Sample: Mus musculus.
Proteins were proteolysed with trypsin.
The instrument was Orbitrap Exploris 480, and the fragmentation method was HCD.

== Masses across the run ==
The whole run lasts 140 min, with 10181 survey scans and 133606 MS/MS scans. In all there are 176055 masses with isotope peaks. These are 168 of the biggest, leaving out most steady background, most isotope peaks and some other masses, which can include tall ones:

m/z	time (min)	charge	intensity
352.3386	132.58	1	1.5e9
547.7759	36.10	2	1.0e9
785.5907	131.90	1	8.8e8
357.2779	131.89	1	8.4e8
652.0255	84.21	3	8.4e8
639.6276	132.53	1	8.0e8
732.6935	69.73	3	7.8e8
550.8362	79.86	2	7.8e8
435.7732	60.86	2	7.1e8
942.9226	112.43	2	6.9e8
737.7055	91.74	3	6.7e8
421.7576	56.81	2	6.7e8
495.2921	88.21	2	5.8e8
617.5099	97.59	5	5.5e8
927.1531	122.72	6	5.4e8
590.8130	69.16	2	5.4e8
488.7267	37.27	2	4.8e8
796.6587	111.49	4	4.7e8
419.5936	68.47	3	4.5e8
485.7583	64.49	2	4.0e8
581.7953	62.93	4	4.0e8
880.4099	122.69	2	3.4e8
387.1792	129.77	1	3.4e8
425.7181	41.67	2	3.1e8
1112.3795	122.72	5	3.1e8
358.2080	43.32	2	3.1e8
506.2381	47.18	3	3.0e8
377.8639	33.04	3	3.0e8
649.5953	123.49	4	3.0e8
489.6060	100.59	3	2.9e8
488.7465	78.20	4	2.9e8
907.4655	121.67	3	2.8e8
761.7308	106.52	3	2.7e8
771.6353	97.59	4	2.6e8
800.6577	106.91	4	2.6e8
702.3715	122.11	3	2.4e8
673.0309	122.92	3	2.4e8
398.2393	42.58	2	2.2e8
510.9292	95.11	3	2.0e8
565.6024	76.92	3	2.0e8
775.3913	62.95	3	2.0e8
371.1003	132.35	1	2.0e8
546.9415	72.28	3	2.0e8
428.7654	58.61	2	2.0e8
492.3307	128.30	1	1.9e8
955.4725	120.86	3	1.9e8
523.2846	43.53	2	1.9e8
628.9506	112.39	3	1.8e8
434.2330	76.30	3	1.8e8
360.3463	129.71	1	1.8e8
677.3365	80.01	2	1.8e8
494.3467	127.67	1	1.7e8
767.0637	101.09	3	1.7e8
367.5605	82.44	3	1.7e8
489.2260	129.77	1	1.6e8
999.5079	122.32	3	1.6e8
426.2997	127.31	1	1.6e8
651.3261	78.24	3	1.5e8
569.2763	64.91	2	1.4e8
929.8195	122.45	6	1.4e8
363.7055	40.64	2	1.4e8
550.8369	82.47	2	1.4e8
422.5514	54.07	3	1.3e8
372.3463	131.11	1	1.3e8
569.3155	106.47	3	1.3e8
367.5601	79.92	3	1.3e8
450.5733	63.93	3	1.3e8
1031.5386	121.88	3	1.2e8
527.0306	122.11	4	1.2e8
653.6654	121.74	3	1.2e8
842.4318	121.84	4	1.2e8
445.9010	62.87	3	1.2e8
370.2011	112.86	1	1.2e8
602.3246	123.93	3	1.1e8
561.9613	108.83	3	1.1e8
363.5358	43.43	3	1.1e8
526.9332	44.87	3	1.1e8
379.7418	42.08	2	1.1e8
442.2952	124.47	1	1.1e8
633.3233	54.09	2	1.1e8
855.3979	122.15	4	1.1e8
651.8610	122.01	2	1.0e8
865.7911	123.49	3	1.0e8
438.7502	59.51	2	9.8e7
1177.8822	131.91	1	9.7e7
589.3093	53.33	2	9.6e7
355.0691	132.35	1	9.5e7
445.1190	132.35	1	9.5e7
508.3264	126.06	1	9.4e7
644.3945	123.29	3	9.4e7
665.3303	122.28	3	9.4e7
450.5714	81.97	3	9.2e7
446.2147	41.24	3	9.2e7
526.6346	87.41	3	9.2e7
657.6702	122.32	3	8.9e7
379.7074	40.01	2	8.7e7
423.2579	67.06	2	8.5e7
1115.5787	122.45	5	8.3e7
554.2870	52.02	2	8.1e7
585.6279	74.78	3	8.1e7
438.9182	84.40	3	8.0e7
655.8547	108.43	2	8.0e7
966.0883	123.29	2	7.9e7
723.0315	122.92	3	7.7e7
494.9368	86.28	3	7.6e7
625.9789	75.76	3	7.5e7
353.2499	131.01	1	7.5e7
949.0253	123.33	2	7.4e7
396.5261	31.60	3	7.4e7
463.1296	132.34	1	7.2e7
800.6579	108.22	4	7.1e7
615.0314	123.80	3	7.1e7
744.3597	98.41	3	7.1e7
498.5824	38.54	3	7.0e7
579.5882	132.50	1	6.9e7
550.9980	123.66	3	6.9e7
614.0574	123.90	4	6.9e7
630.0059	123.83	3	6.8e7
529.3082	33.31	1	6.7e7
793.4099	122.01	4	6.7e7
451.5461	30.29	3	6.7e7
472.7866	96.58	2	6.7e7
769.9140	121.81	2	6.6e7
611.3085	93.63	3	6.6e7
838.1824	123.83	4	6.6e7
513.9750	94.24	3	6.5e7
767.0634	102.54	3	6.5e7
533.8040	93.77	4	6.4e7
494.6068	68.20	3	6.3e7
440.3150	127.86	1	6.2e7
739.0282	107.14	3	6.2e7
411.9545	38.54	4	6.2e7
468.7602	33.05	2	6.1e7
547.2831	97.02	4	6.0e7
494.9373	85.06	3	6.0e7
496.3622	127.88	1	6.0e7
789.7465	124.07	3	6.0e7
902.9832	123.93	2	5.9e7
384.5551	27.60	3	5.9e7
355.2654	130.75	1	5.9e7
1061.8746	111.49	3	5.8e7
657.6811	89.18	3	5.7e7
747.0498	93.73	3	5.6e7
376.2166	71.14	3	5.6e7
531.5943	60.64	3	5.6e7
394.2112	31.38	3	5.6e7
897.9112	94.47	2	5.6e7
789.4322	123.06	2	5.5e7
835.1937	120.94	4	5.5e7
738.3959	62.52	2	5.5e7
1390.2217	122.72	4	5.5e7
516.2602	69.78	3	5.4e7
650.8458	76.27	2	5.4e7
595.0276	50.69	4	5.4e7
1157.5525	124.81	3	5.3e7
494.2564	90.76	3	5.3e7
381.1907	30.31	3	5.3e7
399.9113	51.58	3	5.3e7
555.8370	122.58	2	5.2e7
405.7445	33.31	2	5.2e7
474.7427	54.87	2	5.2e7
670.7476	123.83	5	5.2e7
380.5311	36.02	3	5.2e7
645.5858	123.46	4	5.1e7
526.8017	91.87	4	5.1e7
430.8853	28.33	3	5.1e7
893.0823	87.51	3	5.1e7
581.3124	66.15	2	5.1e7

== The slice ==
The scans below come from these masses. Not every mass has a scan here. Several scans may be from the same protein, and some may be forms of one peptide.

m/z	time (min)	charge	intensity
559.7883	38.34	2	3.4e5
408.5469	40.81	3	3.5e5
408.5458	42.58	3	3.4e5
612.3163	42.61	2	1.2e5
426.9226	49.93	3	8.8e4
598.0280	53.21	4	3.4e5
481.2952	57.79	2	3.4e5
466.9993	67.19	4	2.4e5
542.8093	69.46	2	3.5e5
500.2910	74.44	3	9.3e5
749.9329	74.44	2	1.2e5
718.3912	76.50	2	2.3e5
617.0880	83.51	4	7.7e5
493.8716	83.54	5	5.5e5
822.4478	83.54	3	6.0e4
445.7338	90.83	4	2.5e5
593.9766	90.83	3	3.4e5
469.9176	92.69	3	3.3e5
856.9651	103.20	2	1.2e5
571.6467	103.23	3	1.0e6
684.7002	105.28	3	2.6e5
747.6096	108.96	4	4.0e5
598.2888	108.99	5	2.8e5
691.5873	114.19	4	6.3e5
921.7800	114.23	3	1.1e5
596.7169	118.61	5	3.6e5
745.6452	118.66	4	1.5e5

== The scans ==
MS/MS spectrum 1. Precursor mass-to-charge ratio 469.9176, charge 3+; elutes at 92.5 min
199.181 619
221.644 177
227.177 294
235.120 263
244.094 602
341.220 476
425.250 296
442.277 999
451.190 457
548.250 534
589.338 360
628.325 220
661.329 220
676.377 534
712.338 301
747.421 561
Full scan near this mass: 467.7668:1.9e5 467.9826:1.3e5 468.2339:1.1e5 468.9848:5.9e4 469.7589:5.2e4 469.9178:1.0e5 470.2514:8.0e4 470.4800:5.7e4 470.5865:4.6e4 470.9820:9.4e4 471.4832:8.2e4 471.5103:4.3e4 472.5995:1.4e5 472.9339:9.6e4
Match: HPTDPLASFPGLR (very strong)
From: Protein THEMIS2 (Themis2, Q91YX0)
Peak annotations: y(4)^2 (221.644) | b(2) (235.120) | y(4)-NH3 (425.250) | y(4) (442.277) | b(4) (451.190) | b(5) (548.250) | y(5) (589.338) | b(6) (661.329) | y(6) (676.377) | y(7) (747.421)

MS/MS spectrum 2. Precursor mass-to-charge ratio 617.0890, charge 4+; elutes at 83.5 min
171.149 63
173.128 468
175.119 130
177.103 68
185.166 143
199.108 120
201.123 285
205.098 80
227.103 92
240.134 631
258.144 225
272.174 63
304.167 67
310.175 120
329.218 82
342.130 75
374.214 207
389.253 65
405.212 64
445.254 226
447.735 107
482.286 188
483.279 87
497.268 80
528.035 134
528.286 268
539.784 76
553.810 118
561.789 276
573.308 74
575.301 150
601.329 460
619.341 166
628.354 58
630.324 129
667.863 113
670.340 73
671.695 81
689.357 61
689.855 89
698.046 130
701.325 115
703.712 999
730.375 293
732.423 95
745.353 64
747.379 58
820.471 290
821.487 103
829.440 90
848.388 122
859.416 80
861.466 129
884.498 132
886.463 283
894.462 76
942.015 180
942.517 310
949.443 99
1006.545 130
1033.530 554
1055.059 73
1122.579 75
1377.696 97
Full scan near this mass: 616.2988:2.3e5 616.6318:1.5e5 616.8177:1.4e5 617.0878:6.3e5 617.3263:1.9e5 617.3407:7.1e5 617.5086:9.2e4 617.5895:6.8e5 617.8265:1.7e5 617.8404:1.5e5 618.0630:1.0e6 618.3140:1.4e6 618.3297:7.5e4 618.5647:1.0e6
Match: ASVVPEDQPLRLEAVEIHHGIR (very strong)
From: Protein THEMIS2 (Themis2, Q91YX0)
Peak annotations: y(1) (175.119) | b(3)-H2O (240.134) | b(3) (258.144) | y(5)^2 (310.175) | int PED (342.130) | y(4) (482.286) | y(5) (619.341) | y(16)^3 (628.354) | y(18)^3 (703.712) | y(6) (732.423) | y(14)^2 (820.471) | y(7) (861.466) | y(15)^2 (884.498) | y(16)^2 (942.015) | y(8)-H2O (942.517) | y(17)^2 (1006.545) | y(18)^2 (1055.059)
Another precursor seems to contribute: LVPGRHDIAFVEFENDGQAGAAR/4 at m/z 618.06, with y(4) (374.214) | y(5) (445.254) | y(6) (573.308) | y(8) (745.353)

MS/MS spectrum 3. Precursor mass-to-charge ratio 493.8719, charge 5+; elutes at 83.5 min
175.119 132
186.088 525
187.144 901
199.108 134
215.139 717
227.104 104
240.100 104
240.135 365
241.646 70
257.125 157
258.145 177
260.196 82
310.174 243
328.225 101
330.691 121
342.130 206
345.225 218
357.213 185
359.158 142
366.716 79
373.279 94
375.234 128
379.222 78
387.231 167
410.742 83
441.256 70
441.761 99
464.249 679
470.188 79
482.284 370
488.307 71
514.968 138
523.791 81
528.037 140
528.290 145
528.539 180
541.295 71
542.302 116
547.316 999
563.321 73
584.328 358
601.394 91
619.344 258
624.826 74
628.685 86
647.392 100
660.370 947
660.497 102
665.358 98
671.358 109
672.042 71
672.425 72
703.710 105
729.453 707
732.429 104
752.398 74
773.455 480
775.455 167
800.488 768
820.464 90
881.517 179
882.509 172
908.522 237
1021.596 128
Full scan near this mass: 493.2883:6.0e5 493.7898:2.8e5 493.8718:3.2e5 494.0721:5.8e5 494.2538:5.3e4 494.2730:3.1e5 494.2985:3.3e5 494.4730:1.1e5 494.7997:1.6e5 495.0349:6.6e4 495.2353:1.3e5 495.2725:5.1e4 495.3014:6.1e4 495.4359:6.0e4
The same neutral mass as scan 2, in a different charge state and at about the same time. Recurring here: that scan's b(3), y(1), y(4), y(5), y(5)^2, y(6), y(14)^2 and y(18)^3.
Match: ASVVPEDQPLRLEAVEIHHGIR (strong)
From: Protein THEMIS2 (Themis2, Q91YX0)
Peak annotations: y(1) (175.119) | b(3)-H2O (240.135) | y(4)^2 (241.646) | b(3) (258.145) | y(5)^2 (310.174) | int PED (342.130) | y(3) (345.225) | b(4) (357.213) | y(6)^2 (366.716) | int PEDQ (470.188) | y(4) (482.284) | y(13)^3 (514.968) | y(14)^3 (547.316) | y(5) (619.344) | y(17)^3 (671.358) | y(18)^3 (703.710) | y(6) (732.429) | y(14)^2 (820.464)
Another precursor seems to contribute: NAAGALDLLK/2 at m/z 493.29, with b(2) (186.088) | b(3) (257.125) | y(2) (260.196) | y(3) (373.279) | y(4) (488.307) | y(5) (601.394) | y(6) (672.425) | y(7) (729.453) | y(8) (800.488)

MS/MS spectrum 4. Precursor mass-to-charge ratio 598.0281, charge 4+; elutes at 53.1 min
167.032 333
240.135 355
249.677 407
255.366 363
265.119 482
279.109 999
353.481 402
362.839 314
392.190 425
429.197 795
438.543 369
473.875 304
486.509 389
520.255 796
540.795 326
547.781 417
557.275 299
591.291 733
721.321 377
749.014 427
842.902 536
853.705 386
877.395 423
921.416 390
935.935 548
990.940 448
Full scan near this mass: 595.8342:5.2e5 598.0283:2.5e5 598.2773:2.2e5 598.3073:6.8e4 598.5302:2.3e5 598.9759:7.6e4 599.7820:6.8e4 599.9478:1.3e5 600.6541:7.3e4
Match: no confident match

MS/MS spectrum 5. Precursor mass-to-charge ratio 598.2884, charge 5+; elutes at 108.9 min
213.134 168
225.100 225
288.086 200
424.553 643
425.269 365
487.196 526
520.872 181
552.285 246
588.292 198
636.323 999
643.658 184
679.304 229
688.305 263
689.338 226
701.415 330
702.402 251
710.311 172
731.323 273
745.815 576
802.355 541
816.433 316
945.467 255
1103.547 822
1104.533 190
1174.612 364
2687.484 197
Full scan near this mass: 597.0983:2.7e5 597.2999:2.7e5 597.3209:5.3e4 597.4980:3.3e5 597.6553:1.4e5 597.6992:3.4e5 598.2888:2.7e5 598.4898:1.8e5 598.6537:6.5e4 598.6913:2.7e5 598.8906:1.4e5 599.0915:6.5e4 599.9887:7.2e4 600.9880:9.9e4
Match: HSFDPFADASKGDDLLPAGTEDYIHIR (strong)
From: Eukaryotic translation initiation factor 1 (Eif1, P48024)
Peak annotations: y(3)^2 (213.134) | b(2) (225.100) | int GDD (288.086) | y(11)^3 (424.553) | y(3) (425.269) | b(4) (487.196) | y(9)^2 (552.285) | y(11)^2 (636.323) | b(13)-H2O^2 (679.304) | b(13)^2 (688.305) | y(5) (701.415) | b(6) (731.323) | b(14)^2 (745.815) | b(7) (802.355) | y(6) (816.433) | y(7) (945.467) | y(9) (1103.547) | y(10) (1174.612)

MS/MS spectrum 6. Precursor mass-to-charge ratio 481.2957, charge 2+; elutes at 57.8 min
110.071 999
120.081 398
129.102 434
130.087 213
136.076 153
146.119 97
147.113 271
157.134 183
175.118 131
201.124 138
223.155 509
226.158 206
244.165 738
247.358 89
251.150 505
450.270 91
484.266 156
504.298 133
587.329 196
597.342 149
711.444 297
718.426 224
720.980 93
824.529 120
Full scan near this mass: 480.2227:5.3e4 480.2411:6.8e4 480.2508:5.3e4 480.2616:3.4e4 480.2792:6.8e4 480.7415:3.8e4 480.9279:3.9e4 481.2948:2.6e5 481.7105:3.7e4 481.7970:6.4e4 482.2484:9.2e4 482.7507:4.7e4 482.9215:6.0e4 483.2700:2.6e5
Match: HLGPVTLPK (very strong)
From: CD83 antigen (Cd83, O88324)
Peak annotations: immonium H (110.071) | y(1)-H2O (129.102) | y(1)-NH3 (130.087) | y(1) (147.113) | int VT (201.124) | a(2) (223.155) | y(2)-H2O (226.158) | y(2) (244.165) | b(2) (251.150) | b(5) (504.298) | b(6)-H2O (587.329) | y(7) (711.444) | b(7) (718.426) | y(8) (824.529)

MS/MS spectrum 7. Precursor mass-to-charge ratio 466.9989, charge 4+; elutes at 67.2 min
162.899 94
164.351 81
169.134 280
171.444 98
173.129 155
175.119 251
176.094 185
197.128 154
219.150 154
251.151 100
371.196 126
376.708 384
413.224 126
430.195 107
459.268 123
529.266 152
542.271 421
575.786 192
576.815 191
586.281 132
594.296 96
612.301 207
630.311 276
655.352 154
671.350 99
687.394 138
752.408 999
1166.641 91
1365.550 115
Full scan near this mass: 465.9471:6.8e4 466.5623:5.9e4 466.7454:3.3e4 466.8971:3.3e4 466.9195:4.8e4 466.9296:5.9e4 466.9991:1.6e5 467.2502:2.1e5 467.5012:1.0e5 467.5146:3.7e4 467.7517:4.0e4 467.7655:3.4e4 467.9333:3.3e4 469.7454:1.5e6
Match: DGKEVTPVSSIPIETHR (very strong)
From: Endoplasmic reticulum transmembrane helix translocase (Atp13a1, Q9EPE9)
Peak annotations: int PV-CO (169.134) | y(1) (175.119) | int PV (197.128) | int PVSS (371.196) | y(6)^2 (376.708) | y(3) (413.224) | b(4) (430.195) | b(5) (529.266) | y(4) (542.271) | b(6)-H2O (612.301) | b(6) (630.311) | y(5) (655.352) | y(6) (752.408)

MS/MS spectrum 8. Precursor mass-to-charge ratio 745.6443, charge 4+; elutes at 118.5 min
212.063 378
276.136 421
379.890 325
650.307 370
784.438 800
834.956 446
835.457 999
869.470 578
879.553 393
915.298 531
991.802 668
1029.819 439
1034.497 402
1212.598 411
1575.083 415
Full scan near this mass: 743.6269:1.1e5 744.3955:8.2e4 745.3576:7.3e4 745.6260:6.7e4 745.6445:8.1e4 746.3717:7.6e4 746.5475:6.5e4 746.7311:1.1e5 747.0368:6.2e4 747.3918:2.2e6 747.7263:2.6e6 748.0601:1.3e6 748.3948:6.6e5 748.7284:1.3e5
Match: IPSTLEVEVEDVTASSQHIHFFKPLR (weak)
From: Protein THEMIS2 (Themis2, Q91YX0), if the peptide is right
Peak annotations: y(13)^2 (784.438) | y(14)^2 (834.956) | b(8) (869.470) | b(11) (1212.598)

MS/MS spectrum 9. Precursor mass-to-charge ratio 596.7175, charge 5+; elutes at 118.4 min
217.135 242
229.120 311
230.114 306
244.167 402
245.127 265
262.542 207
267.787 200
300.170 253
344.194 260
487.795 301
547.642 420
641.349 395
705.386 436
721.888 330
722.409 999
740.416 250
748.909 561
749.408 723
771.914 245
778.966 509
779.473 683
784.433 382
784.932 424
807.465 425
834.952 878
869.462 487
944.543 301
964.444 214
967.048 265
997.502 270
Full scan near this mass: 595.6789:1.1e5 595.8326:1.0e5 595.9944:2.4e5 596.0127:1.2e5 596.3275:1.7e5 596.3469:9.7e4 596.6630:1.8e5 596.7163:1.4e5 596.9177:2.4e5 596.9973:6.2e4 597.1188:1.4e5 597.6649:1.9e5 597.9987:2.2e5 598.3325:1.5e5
Match: IPSTLEVEVEDVTASSQHIHFFKPLR (strong)
From: Protein THEMIS2 (Themis2, Q91YX0)
Peak annotations: int EV (229.120) | b(6) (641.349) | y(11)^2 (705.386) | b(7)-H2O (722.409) | b(7) (740.416) | y(12)^2 (748.909) | y(12)^2 M+1 (749.408) | y(13)^2 (784.433) | y(13)^2 M+1 (784.932) | y(14)^2 (834.952) | b(8) (869.462) | y(7) (944.543) | y(17)-H2O^2 (997.502)

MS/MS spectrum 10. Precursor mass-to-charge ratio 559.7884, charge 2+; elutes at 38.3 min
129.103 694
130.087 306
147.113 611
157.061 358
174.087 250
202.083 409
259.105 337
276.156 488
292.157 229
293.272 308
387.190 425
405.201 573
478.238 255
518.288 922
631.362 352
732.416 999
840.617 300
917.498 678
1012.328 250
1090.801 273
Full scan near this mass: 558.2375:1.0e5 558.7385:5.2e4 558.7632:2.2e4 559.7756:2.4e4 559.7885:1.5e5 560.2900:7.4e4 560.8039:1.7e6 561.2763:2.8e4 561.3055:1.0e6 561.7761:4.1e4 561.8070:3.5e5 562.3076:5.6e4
Match: SNGQTIIEEK (very strong)
From: Rho guanine nucleotide exchange factor 6 (Arhgef6, Q8K4I3)
Peak annotations: y(1)-H2O (129.103) | y(1)-NH3 (130.087) | y(1) (147.113) | a(2) (174.087) | b(2) (202.083) | b(3) (259.105) | y(2) (276.156) | y(3)-H2O (387.190) | y(3) (405.201) | y(4) (518.288) | y(5) (631.362) | y(6) (732.416) | y(8) (917.498)

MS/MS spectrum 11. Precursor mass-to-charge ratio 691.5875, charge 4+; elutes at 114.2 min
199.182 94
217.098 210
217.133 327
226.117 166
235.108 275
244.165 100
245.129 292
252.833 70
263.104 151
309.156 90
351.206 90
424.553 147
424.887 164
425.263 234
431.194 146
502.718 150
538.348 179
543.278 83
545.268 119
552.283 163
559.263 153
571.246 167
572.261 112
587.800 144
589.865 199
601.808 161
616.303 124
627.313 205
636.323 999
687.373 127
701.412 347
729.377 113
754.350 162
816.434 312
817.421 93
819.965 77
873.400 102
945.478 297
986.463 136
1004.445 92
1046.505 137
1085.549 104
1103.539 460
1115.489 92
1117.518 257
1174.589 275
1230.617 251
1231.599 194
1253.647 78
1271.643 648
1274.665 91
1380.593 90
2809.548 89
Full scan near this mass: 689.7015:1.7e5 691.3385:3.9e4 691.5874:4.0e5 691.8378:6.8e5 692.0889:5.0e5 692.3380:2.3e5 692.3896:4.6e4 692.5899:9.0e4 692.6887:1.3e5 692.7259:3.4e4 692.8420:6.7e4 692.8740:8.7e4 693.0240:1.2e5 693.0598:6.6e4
Compared with scan 5, this peptide measures about 224.08 Da lighter. The peaks in common include scan 5's y(5), y(6), y(7), y(9), y(9)^2, y(10), y(11)^2 and y(11)^3. Shifted by that mass: that scan's b(4) to 263.104 (b(2) here).
Match: FDPFADASKGDDLLPAGTEDYIHIR (strong)
From: Eukaryotic translation initiation factor 1 (Eif1, P48024)
Peak annotations: int PF-CO (217.133) | a(2) (235.108) | int PF (245.129) | b(2) (263.104) | y(5)^2 (351.206) | y(11)^3 (424.553) | y(11)^3 M+1 (424.887) | y(3) (425.263) | int DPFA (431.194) | y(4) (538.348) | y(9)-H2O^2 (543.278) | y(9)^2 (552.283) | y(10)^2 (587.800) | y(11)-H2O^2 (627.313) | y(11)^2 (636.323) | y(5) (701.412) | y(20)^3 (729.377) | y(6) (816.434) | y(7) (945.478) | y(9)-H2O (1085.549) | y(9) (1103.539) | y(10) (1174.589) | y(11)-H2O (1253.647) | y(11) (1271.643)

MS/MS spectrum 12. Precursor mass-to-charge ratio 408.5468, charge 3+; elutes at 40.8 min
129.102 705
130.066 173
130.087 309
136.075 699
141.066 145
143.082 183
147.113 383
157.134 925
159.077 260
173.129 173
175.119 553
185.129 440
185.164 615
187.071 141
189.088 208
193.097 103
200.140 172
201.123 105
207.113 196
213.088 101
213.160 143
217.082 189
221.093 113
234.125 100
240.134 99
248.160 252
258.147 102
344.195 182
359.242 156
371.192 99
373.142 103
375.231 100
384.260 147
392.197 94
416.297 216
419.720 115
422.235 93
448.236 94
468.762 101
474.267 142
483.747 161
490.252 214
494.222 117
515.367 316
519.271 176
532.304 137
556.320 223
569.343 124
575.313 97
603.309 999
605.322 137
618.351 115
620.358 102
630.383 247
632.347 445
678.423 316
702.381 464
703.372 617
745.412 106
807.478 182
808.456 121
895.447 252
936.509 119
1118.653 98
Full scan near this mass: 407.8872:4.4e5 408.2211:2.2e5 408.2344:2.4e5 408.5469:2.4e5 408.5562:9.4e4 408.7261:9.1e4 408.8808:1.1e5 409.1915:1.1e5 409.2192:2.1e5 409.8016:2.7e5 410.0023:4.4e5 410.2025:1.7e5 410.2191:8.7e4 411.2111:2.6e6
Match: ASEEEYVIRK (very strong)
From: Rho guanine nucleotide exchange factor 6 (Arhgef6, Q8K4I3)
Peak annotations: y(1)-H2O (129.102) | y(1)-NH3 (130.087) | immonium Y (136.075) | b(2)-H2O (141.066) | y(1) (147.113) | b(2) (159.077) | y(3)-NH3^2 (200.140) | y(3) (416.297) | y(7)^2 (468.762) | y(4) (515.367) | y(5) (678.423) | y(6) (807.478) | y(7) (936.509)

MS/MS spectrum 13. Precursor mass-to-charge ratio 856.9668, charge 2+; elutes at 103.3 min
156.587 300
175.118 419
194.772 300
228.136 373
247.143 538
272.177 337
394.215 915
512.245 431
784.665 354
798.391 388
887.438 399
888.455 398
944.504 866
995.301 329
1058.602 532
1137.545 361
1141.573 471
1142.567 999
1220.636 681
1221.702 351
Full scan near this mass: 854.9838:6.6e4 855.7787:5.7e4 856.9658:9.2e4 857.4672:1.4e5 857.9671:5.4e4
Match: VFFVYIGGESPLKEK (strong)
From: Protein disulfide-isomerase TMX3 (Tmx3, Q8BXZ1)
Peak annotations: int IGG (228.136) | b(2) (247.143) | b(3) (394.215) | y(9) (944.504) | y(11) (1220.636)

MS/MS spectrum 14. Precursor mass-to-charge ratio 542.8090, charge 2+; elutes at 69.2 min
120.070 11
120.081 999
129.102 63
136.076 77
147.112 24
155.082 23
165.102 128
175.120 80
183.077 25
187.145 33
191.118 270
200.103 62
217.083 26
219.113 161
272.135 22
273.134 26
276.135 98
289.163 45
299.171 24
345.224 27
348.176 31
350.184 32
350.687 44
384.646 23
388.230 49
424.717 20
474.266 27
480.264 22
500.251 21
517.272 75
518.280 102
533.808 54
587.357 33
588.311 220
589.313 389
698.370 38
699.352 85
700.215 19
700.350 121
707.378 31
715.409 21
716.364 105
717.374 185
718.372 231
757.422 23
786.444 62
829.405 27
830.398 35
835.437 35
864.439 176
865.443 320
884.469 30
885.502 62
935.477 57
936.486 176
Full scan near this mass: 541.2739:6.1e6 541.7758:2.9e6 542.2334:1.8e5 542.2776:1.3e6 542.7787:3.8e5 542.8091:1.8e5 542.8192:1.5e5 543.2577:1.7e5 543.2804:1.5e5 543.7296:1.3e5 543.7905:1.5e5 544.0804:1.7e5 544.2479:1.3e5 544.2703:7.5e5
Match: QAVAQLEGRL (strong)
From: Selenocysteine lyase (Scly, Q9JLI6)
Peak annotations: b(2)-NH3 (183.077) | b(2) (200.103) | b(3) (299.171) | y(3) (345.224) | y(4) (474.266) | precursor-H2O^2 (533.808) | y(6) (715.409) | y(7) (786.444) | b(9)-NH3 (936.486)
Another precursor seems to contribute: FAFQAEVNR/2 at m/z 541.27, with y(1) (175.120) | b(2) (219.113) | y(2) (289.163) | y(3) (388.230) | y(4) (517.272) | y(5) (588.311) | y(6) (716.364)

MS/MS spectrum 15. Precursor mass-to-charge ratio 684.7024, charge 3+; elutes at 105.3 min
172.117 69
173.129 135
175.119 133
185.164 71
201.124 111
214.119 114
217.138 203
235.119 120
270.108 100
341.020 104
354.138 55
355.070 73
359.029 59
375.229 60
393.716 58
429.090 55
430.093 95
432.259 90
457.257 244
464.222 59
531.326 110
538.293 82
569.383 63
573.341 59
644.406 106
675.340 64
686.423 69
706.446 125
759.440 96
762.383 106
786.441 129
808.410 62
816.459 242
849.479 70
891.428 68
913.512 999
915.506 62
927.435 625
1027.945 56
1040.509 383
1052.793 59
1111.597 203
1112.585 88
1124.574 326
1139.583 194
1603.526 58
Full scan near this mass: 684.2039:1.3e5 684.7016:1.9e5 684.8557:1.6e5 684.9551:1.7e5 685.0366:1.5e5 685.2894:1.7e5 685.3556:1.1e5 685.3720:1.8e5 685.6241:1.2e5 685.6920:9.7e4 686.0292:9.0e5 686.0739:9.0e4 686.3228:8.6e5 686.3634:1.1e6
Match: WRPVASDDIVPGDIVSIGR (very strong)
From: Endoplasmic reticulum transmembrane helix translocase (Atp13a1, Q9EPE9)
Peak annotations: int SI-CO (173.129) | y(1) (175.119) | int SI (201.124) | int PGD (270.108) | y(4) (432.259) | y(9)^2 (457.257) | b(8)^2 (464.222) | y(5) (531.326) | y(16)^3 (538.293) | y(6) (644.406) | y(7) (759.440) | y(8) (816.459) | y(9) (913.512) | b(8) (927.435) | b(9) (1040.509) | a(10) (1111.597) | b(10) (1139.583)

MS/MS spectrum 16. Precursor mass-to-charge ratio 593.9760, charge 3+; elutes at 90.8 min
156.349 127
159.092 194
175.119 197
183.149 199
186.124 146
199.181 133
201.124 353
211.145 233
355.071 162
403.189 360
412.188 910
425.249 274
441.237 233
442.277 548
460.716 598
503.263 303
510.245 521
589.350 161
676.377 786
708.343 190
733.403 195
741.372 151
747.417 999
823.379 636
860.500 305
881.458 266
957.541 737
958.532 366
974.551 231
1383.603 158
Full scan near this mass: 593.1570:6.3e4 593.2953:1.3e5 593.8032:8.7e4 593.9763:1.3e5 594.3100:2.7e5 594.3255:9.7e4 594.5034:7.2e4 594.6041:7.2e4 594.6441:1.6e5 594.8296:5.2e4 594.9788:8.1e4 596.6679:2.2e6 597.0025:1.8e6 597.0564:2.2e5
Relative to scan 1, the neutral mass is about 372.18 Da heavier. Shared peaks include scan 1's y(4), y(5), y(6) and y(7). Shifted by that mass: that scan's b(4) to 823.379 (b(7) here).
Match: DTRHPTDPLASFPGLR (very strong)
From: Protein THEMIS2 (Themis2, Q91YX0)
Peak annotations: y(1) (175.119) | int PL-CO (183.149) | int PL (211.145) | b(7)-H2O^2 (403.189) | b(7)^2 (412.188) | y(4)-NH3 (425.249) | y(4) (442.277) | b(8)^2 (460.716) | b(4) (510.245) | y(5) (589.350) | y(6) (676.377) | b(6) (708.343) | y(7) (747.417) | b(7) (823.379) | y(8) (860.500) | y(9) (957.541)

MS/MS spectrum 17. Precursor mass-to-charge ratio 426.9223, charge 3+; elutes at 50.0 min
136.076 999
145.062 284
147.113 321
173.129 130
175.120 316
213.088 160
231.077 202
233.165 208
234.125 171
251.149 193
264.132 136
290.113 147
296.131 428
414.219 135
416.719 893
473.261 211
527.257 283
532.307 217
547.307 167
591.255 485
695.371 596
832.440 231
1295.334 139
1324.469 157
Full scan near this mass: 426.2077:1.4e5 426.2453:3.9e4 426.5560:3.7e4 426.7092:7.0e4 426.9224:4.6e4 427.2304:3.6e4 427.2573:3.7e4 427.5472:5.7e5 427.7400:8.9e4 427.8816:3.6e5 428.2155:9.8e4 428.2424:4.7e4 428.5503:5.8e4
Match: unknown

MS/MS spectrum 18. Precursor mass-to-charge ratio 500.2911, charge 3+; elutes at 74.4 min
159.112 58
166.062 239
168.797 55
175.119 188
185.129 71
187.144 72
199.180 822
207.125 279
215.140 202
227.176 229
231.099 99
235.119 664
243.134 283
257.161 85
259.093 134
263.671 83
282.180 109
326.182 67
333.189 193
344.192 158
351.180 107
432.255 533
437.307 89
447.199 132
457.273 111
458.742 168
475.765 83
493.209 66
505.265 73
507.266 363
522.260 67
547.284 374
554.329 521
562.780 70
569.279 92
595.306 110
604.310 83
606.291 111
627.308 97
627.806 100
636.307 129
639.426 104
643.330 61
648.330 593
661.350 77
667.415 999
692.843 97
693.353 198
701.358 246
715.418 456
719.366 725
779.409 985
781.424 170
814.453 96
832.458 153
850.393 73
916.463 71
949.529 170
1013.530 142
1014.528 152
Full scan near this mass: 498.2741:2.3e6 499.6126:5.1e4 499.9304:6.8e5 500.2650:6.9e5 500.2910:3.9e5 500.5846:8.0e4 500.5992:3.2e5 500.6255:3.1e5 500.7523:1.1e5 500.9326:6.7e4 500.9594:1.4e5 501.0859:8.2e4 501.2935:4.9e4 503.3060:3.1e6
Match: SGKAPILIATDVASR (very strong)
From: Probable ATP-dependent RNA helicase DDX17 (Ddx17, Q501J6)
Peak annotations: y(1) (175.119) | int GKA (257.161) | int API (282.180) | b(4)-H2O (326.182) | y(3) (333.189) | b(4) (344.192) | y(7)-H2O^2 (351.180) | y(4) (432.255) | y(5) (547.284) | b(6) (554.329) | y(6) (648.330) | b(7) (667.415) | y(7)-H2O (701.358) | y(7) (719.366) | y(8) (832.458)

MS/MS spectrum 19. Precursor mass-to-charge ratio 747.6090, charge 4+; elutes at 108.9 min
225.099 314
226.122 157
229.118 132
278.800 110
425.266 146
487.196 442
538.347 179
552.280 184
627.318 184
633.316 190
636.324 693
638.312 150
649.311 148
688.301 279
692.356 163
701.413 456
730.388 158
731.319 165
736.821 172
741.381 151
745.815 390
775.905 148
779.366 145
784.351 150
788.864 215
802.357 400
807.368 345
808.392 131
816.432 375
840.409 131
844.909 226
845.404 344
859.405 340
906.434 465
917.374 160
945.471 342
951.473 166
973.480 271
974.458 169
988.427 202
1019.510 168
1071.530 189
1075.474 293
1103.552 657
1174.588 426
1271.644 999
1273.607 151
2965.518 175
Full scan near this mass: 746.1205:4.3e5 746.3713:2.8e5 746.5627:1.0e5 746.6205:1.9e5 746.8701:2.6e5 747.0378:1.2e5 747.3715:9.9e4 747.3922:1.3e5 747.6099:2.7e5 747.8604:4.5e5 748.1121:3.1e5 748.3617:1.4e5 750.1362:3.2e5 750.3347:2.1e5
Same neutral mass as scan 5, in a different charge state and at about the same time. Recurring here: scan 5's y(3), y(5), y(6), y(7), y(9), y(9)^2, y(10) and y(11)^2.
Match: HSFDPFADASKGDDLLPAGTEDYIHIR (very strong)
From: Eukaryotic translation initiation factor 1 (Eif1, P48024)
Peak annotations: b(2) (225.099) | int DL (229.118) | y(3) (425.266) | b(4) (487.196) | y(4) (538.347) | y(9)^2 (552.280) | y(11)-H2O^2 (627.318) | y(11)^2 (636.324) | b(13)^2 (688.301) | y(5) (701.413) | b(6) (731.319) | b(14)^2 (745.815) | b(7)-H2O (784.351) | b(7) (802.357) | y(6) (816.432) | b(8) (917.374) | y(7) (945.471) | b(9) (988.427) | y(9) (1103.552) | y(10) (1174.588) | y(11) (1271.644)

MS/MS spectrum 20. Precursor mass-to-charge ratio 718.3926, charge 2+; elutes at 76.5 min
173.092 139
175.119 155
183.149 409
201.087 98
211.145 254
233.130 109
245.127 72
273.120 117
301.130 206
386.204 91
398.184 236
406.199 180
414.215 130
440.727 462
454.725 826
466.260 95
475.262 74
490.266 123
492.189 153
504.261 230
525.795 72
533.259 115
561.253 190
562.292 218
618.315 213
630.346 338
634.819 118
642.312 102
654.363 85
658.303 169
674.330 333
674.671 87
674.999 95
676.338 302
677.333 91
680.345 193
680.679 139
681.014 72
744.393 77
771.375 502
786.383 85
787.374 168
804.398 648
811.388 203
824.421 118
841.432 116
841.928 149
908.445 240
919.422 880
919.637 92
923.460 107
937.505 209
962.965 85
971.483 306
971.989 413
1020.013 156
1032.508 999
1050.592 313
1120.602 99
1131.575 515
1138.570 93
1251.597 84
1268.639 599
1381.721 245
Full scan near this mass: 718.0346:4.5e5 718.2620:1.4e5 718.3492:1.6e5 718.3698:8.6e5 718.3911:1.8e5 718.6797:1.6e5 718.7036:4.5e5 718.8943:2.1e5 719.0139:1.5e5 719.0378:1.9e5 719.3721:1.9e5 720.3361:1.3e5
Match: SANILLDKDFTAK (strong)
From: Interleukin-1 receptor-associated kinase 4 (Irak4, Q8R4K2)
Peak annotations: a(3) (245.127) | b(3) (273.120) | b(4) (386.204) | y(4) (466.260) | y(9)^2 (525.795) | y(11)-H2O^2 (630.346) | y(7) (824.421) | y(8) (937.505) | y(9) (1050.592)
Another precursor seems to contribute: IPPYHYIHVLDQNSNVSR/3 at m/z 718.04, with y(1) (175.119) | b(2) (211.145) | y(4) (475.262) | y(5) (562.292) | y(6) (676.338) | y(7) (804.398) | y(8) (919.422) | y(9) (1032.508) | b(9) (1120.602) | y(10) (1131.575) | y(11) (1268.639) | y(12) (1381.721)

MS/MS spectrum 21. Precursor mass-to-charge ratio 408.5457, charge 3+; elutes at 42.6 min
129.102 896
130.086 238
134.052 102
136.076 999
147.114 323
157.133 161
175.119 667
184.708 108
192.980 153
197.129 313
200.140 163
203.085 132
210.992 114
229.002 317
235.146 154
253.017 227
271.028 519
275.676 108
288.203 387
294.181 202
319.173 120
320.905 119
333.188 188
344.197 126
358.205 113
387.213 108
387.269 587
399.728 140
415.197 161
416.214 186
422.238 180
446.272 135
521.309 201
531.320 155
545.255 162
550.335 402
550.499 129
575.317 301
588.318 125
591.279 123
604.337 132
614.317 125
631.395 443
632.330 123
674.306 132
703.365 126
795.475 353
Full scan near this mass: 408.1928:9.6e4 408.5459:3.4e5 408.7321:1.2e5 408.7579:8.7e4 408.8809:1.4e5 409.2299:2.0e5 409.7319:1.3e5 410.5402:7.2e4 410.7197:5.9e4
Match: KASEEEYVIR (very strong)
From: Rho guanine nucleotide exchange factor 6 (Arhgef6, Q8K4I3)
Peak annotations: immonium Y (136.076) | y(1) (175.119) | b(2) (200.140) | y(4)^2 (275.676) | y(2) (288.203) | y(3) (387.269) | b(4) (416.214) | b(5) (545.255) | y(4) (550.335) | b(6) (674.306)

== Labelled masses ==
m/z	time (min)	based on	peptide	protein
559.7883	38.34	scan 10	SNGQTIIEEK	Arhgef6
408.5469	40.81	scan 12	ASEEEYVIRK	Arhgef6
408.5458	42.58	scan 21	KASEEEYVIR	Arhgef6
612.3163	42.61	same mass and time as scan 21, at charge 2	KASEEEYVIR	Arhgef6
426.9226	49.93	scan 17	unlabelled	-
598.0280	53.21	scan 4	unlabelled	-
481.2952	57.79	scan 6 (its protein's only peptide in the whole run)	HLGPVTLPK	Cd83 (rests on one peptide)
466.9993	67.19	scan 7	DGKEVTPVSSIPIETHR	Atp13a1
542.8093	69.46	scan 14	QAVAQLEGRL	Scly
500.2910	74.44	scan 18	SGKAPILIATDVASR	Ddx17
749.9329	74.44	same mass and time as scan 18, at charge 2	SGKAPILIATDVASR	Ddx17
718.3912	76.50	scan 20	SANILLDKDFTAK	Irak4
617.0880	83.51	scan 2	ASVVPEDQPLRLEAVEIHHGIR	Themis2
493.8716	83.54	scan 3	ASVVPEDQPLRLEAVEIHHGIR	Themis2
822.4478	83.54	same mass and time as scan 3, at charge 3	ASVVPEDQPLRLEAVEIHHGIR	Themis2
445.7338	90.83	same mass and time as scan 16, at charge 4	DTRHPTDPLASFPGLR	Themis2
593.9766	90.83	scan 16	DTRHPTDPLASFPGLR	Themis2
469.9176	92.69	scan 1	HPTDPLASFPGLR	Themis2
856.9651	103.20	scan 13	VFFVYIGGESPLKEK	Tmx3
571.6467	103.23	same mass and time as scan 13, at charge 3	VFFVYIGGESPLKEK	Tmx3
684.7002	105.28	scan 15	WRPVASDDIVPGDIVSIGR	Atp13a1
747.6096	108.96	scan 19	HSFDPFADASKGDDLLPAGTEDYIHIR	Eif1
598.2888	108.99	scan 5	HSFDPFADASKGDDLLPAGTEDYIHIR	Eif1
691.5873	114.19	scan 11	FDPFADASKGDDLLPAGTEDYIHIR	Eif1
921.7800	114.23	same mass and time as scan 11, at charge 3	FDPFADASKGDDLLPAGTEDYIHIR	Eif1
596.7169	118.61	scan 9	IPSTLEVEVEDVTASSQHIHFFKPLR	Themis2
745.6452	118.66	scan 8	IPSTLEVEVEDVTASSQHIHFFKPLR (uncertain)	Themis2, if the peptide is right

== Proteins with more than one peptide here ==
- Scans 1, 2, 3, 9 and 16: 4 peptides of Protein THEMIS2 (Themis2, Q91YX0). These scans cover residues 121-142, 222-247 and 462-477 of its 663 residues. Scan 8 may belong here too.
- Scans 5, 11 and 19: 2 peptides of Eukaryotic translation initiation factor 1 (Eif1, P48024). These scans cover residues 8-34 of its 113 residues.
- Scans 7 and 15: 2 peptides of Endoplasmic reticulum transmembrane helix translocase (Atp13a1, Q9EPE9). These scans cover residues 306-324 and 550-566 of its 1200 residues.
- Scans 10, 12 and 21: 3 peptides of Rho guanine nucleotide exchange factor 6 (Arhgef6, Q8K4I3). These scans cover residues 637-647 and 698-707 of its 771 residues.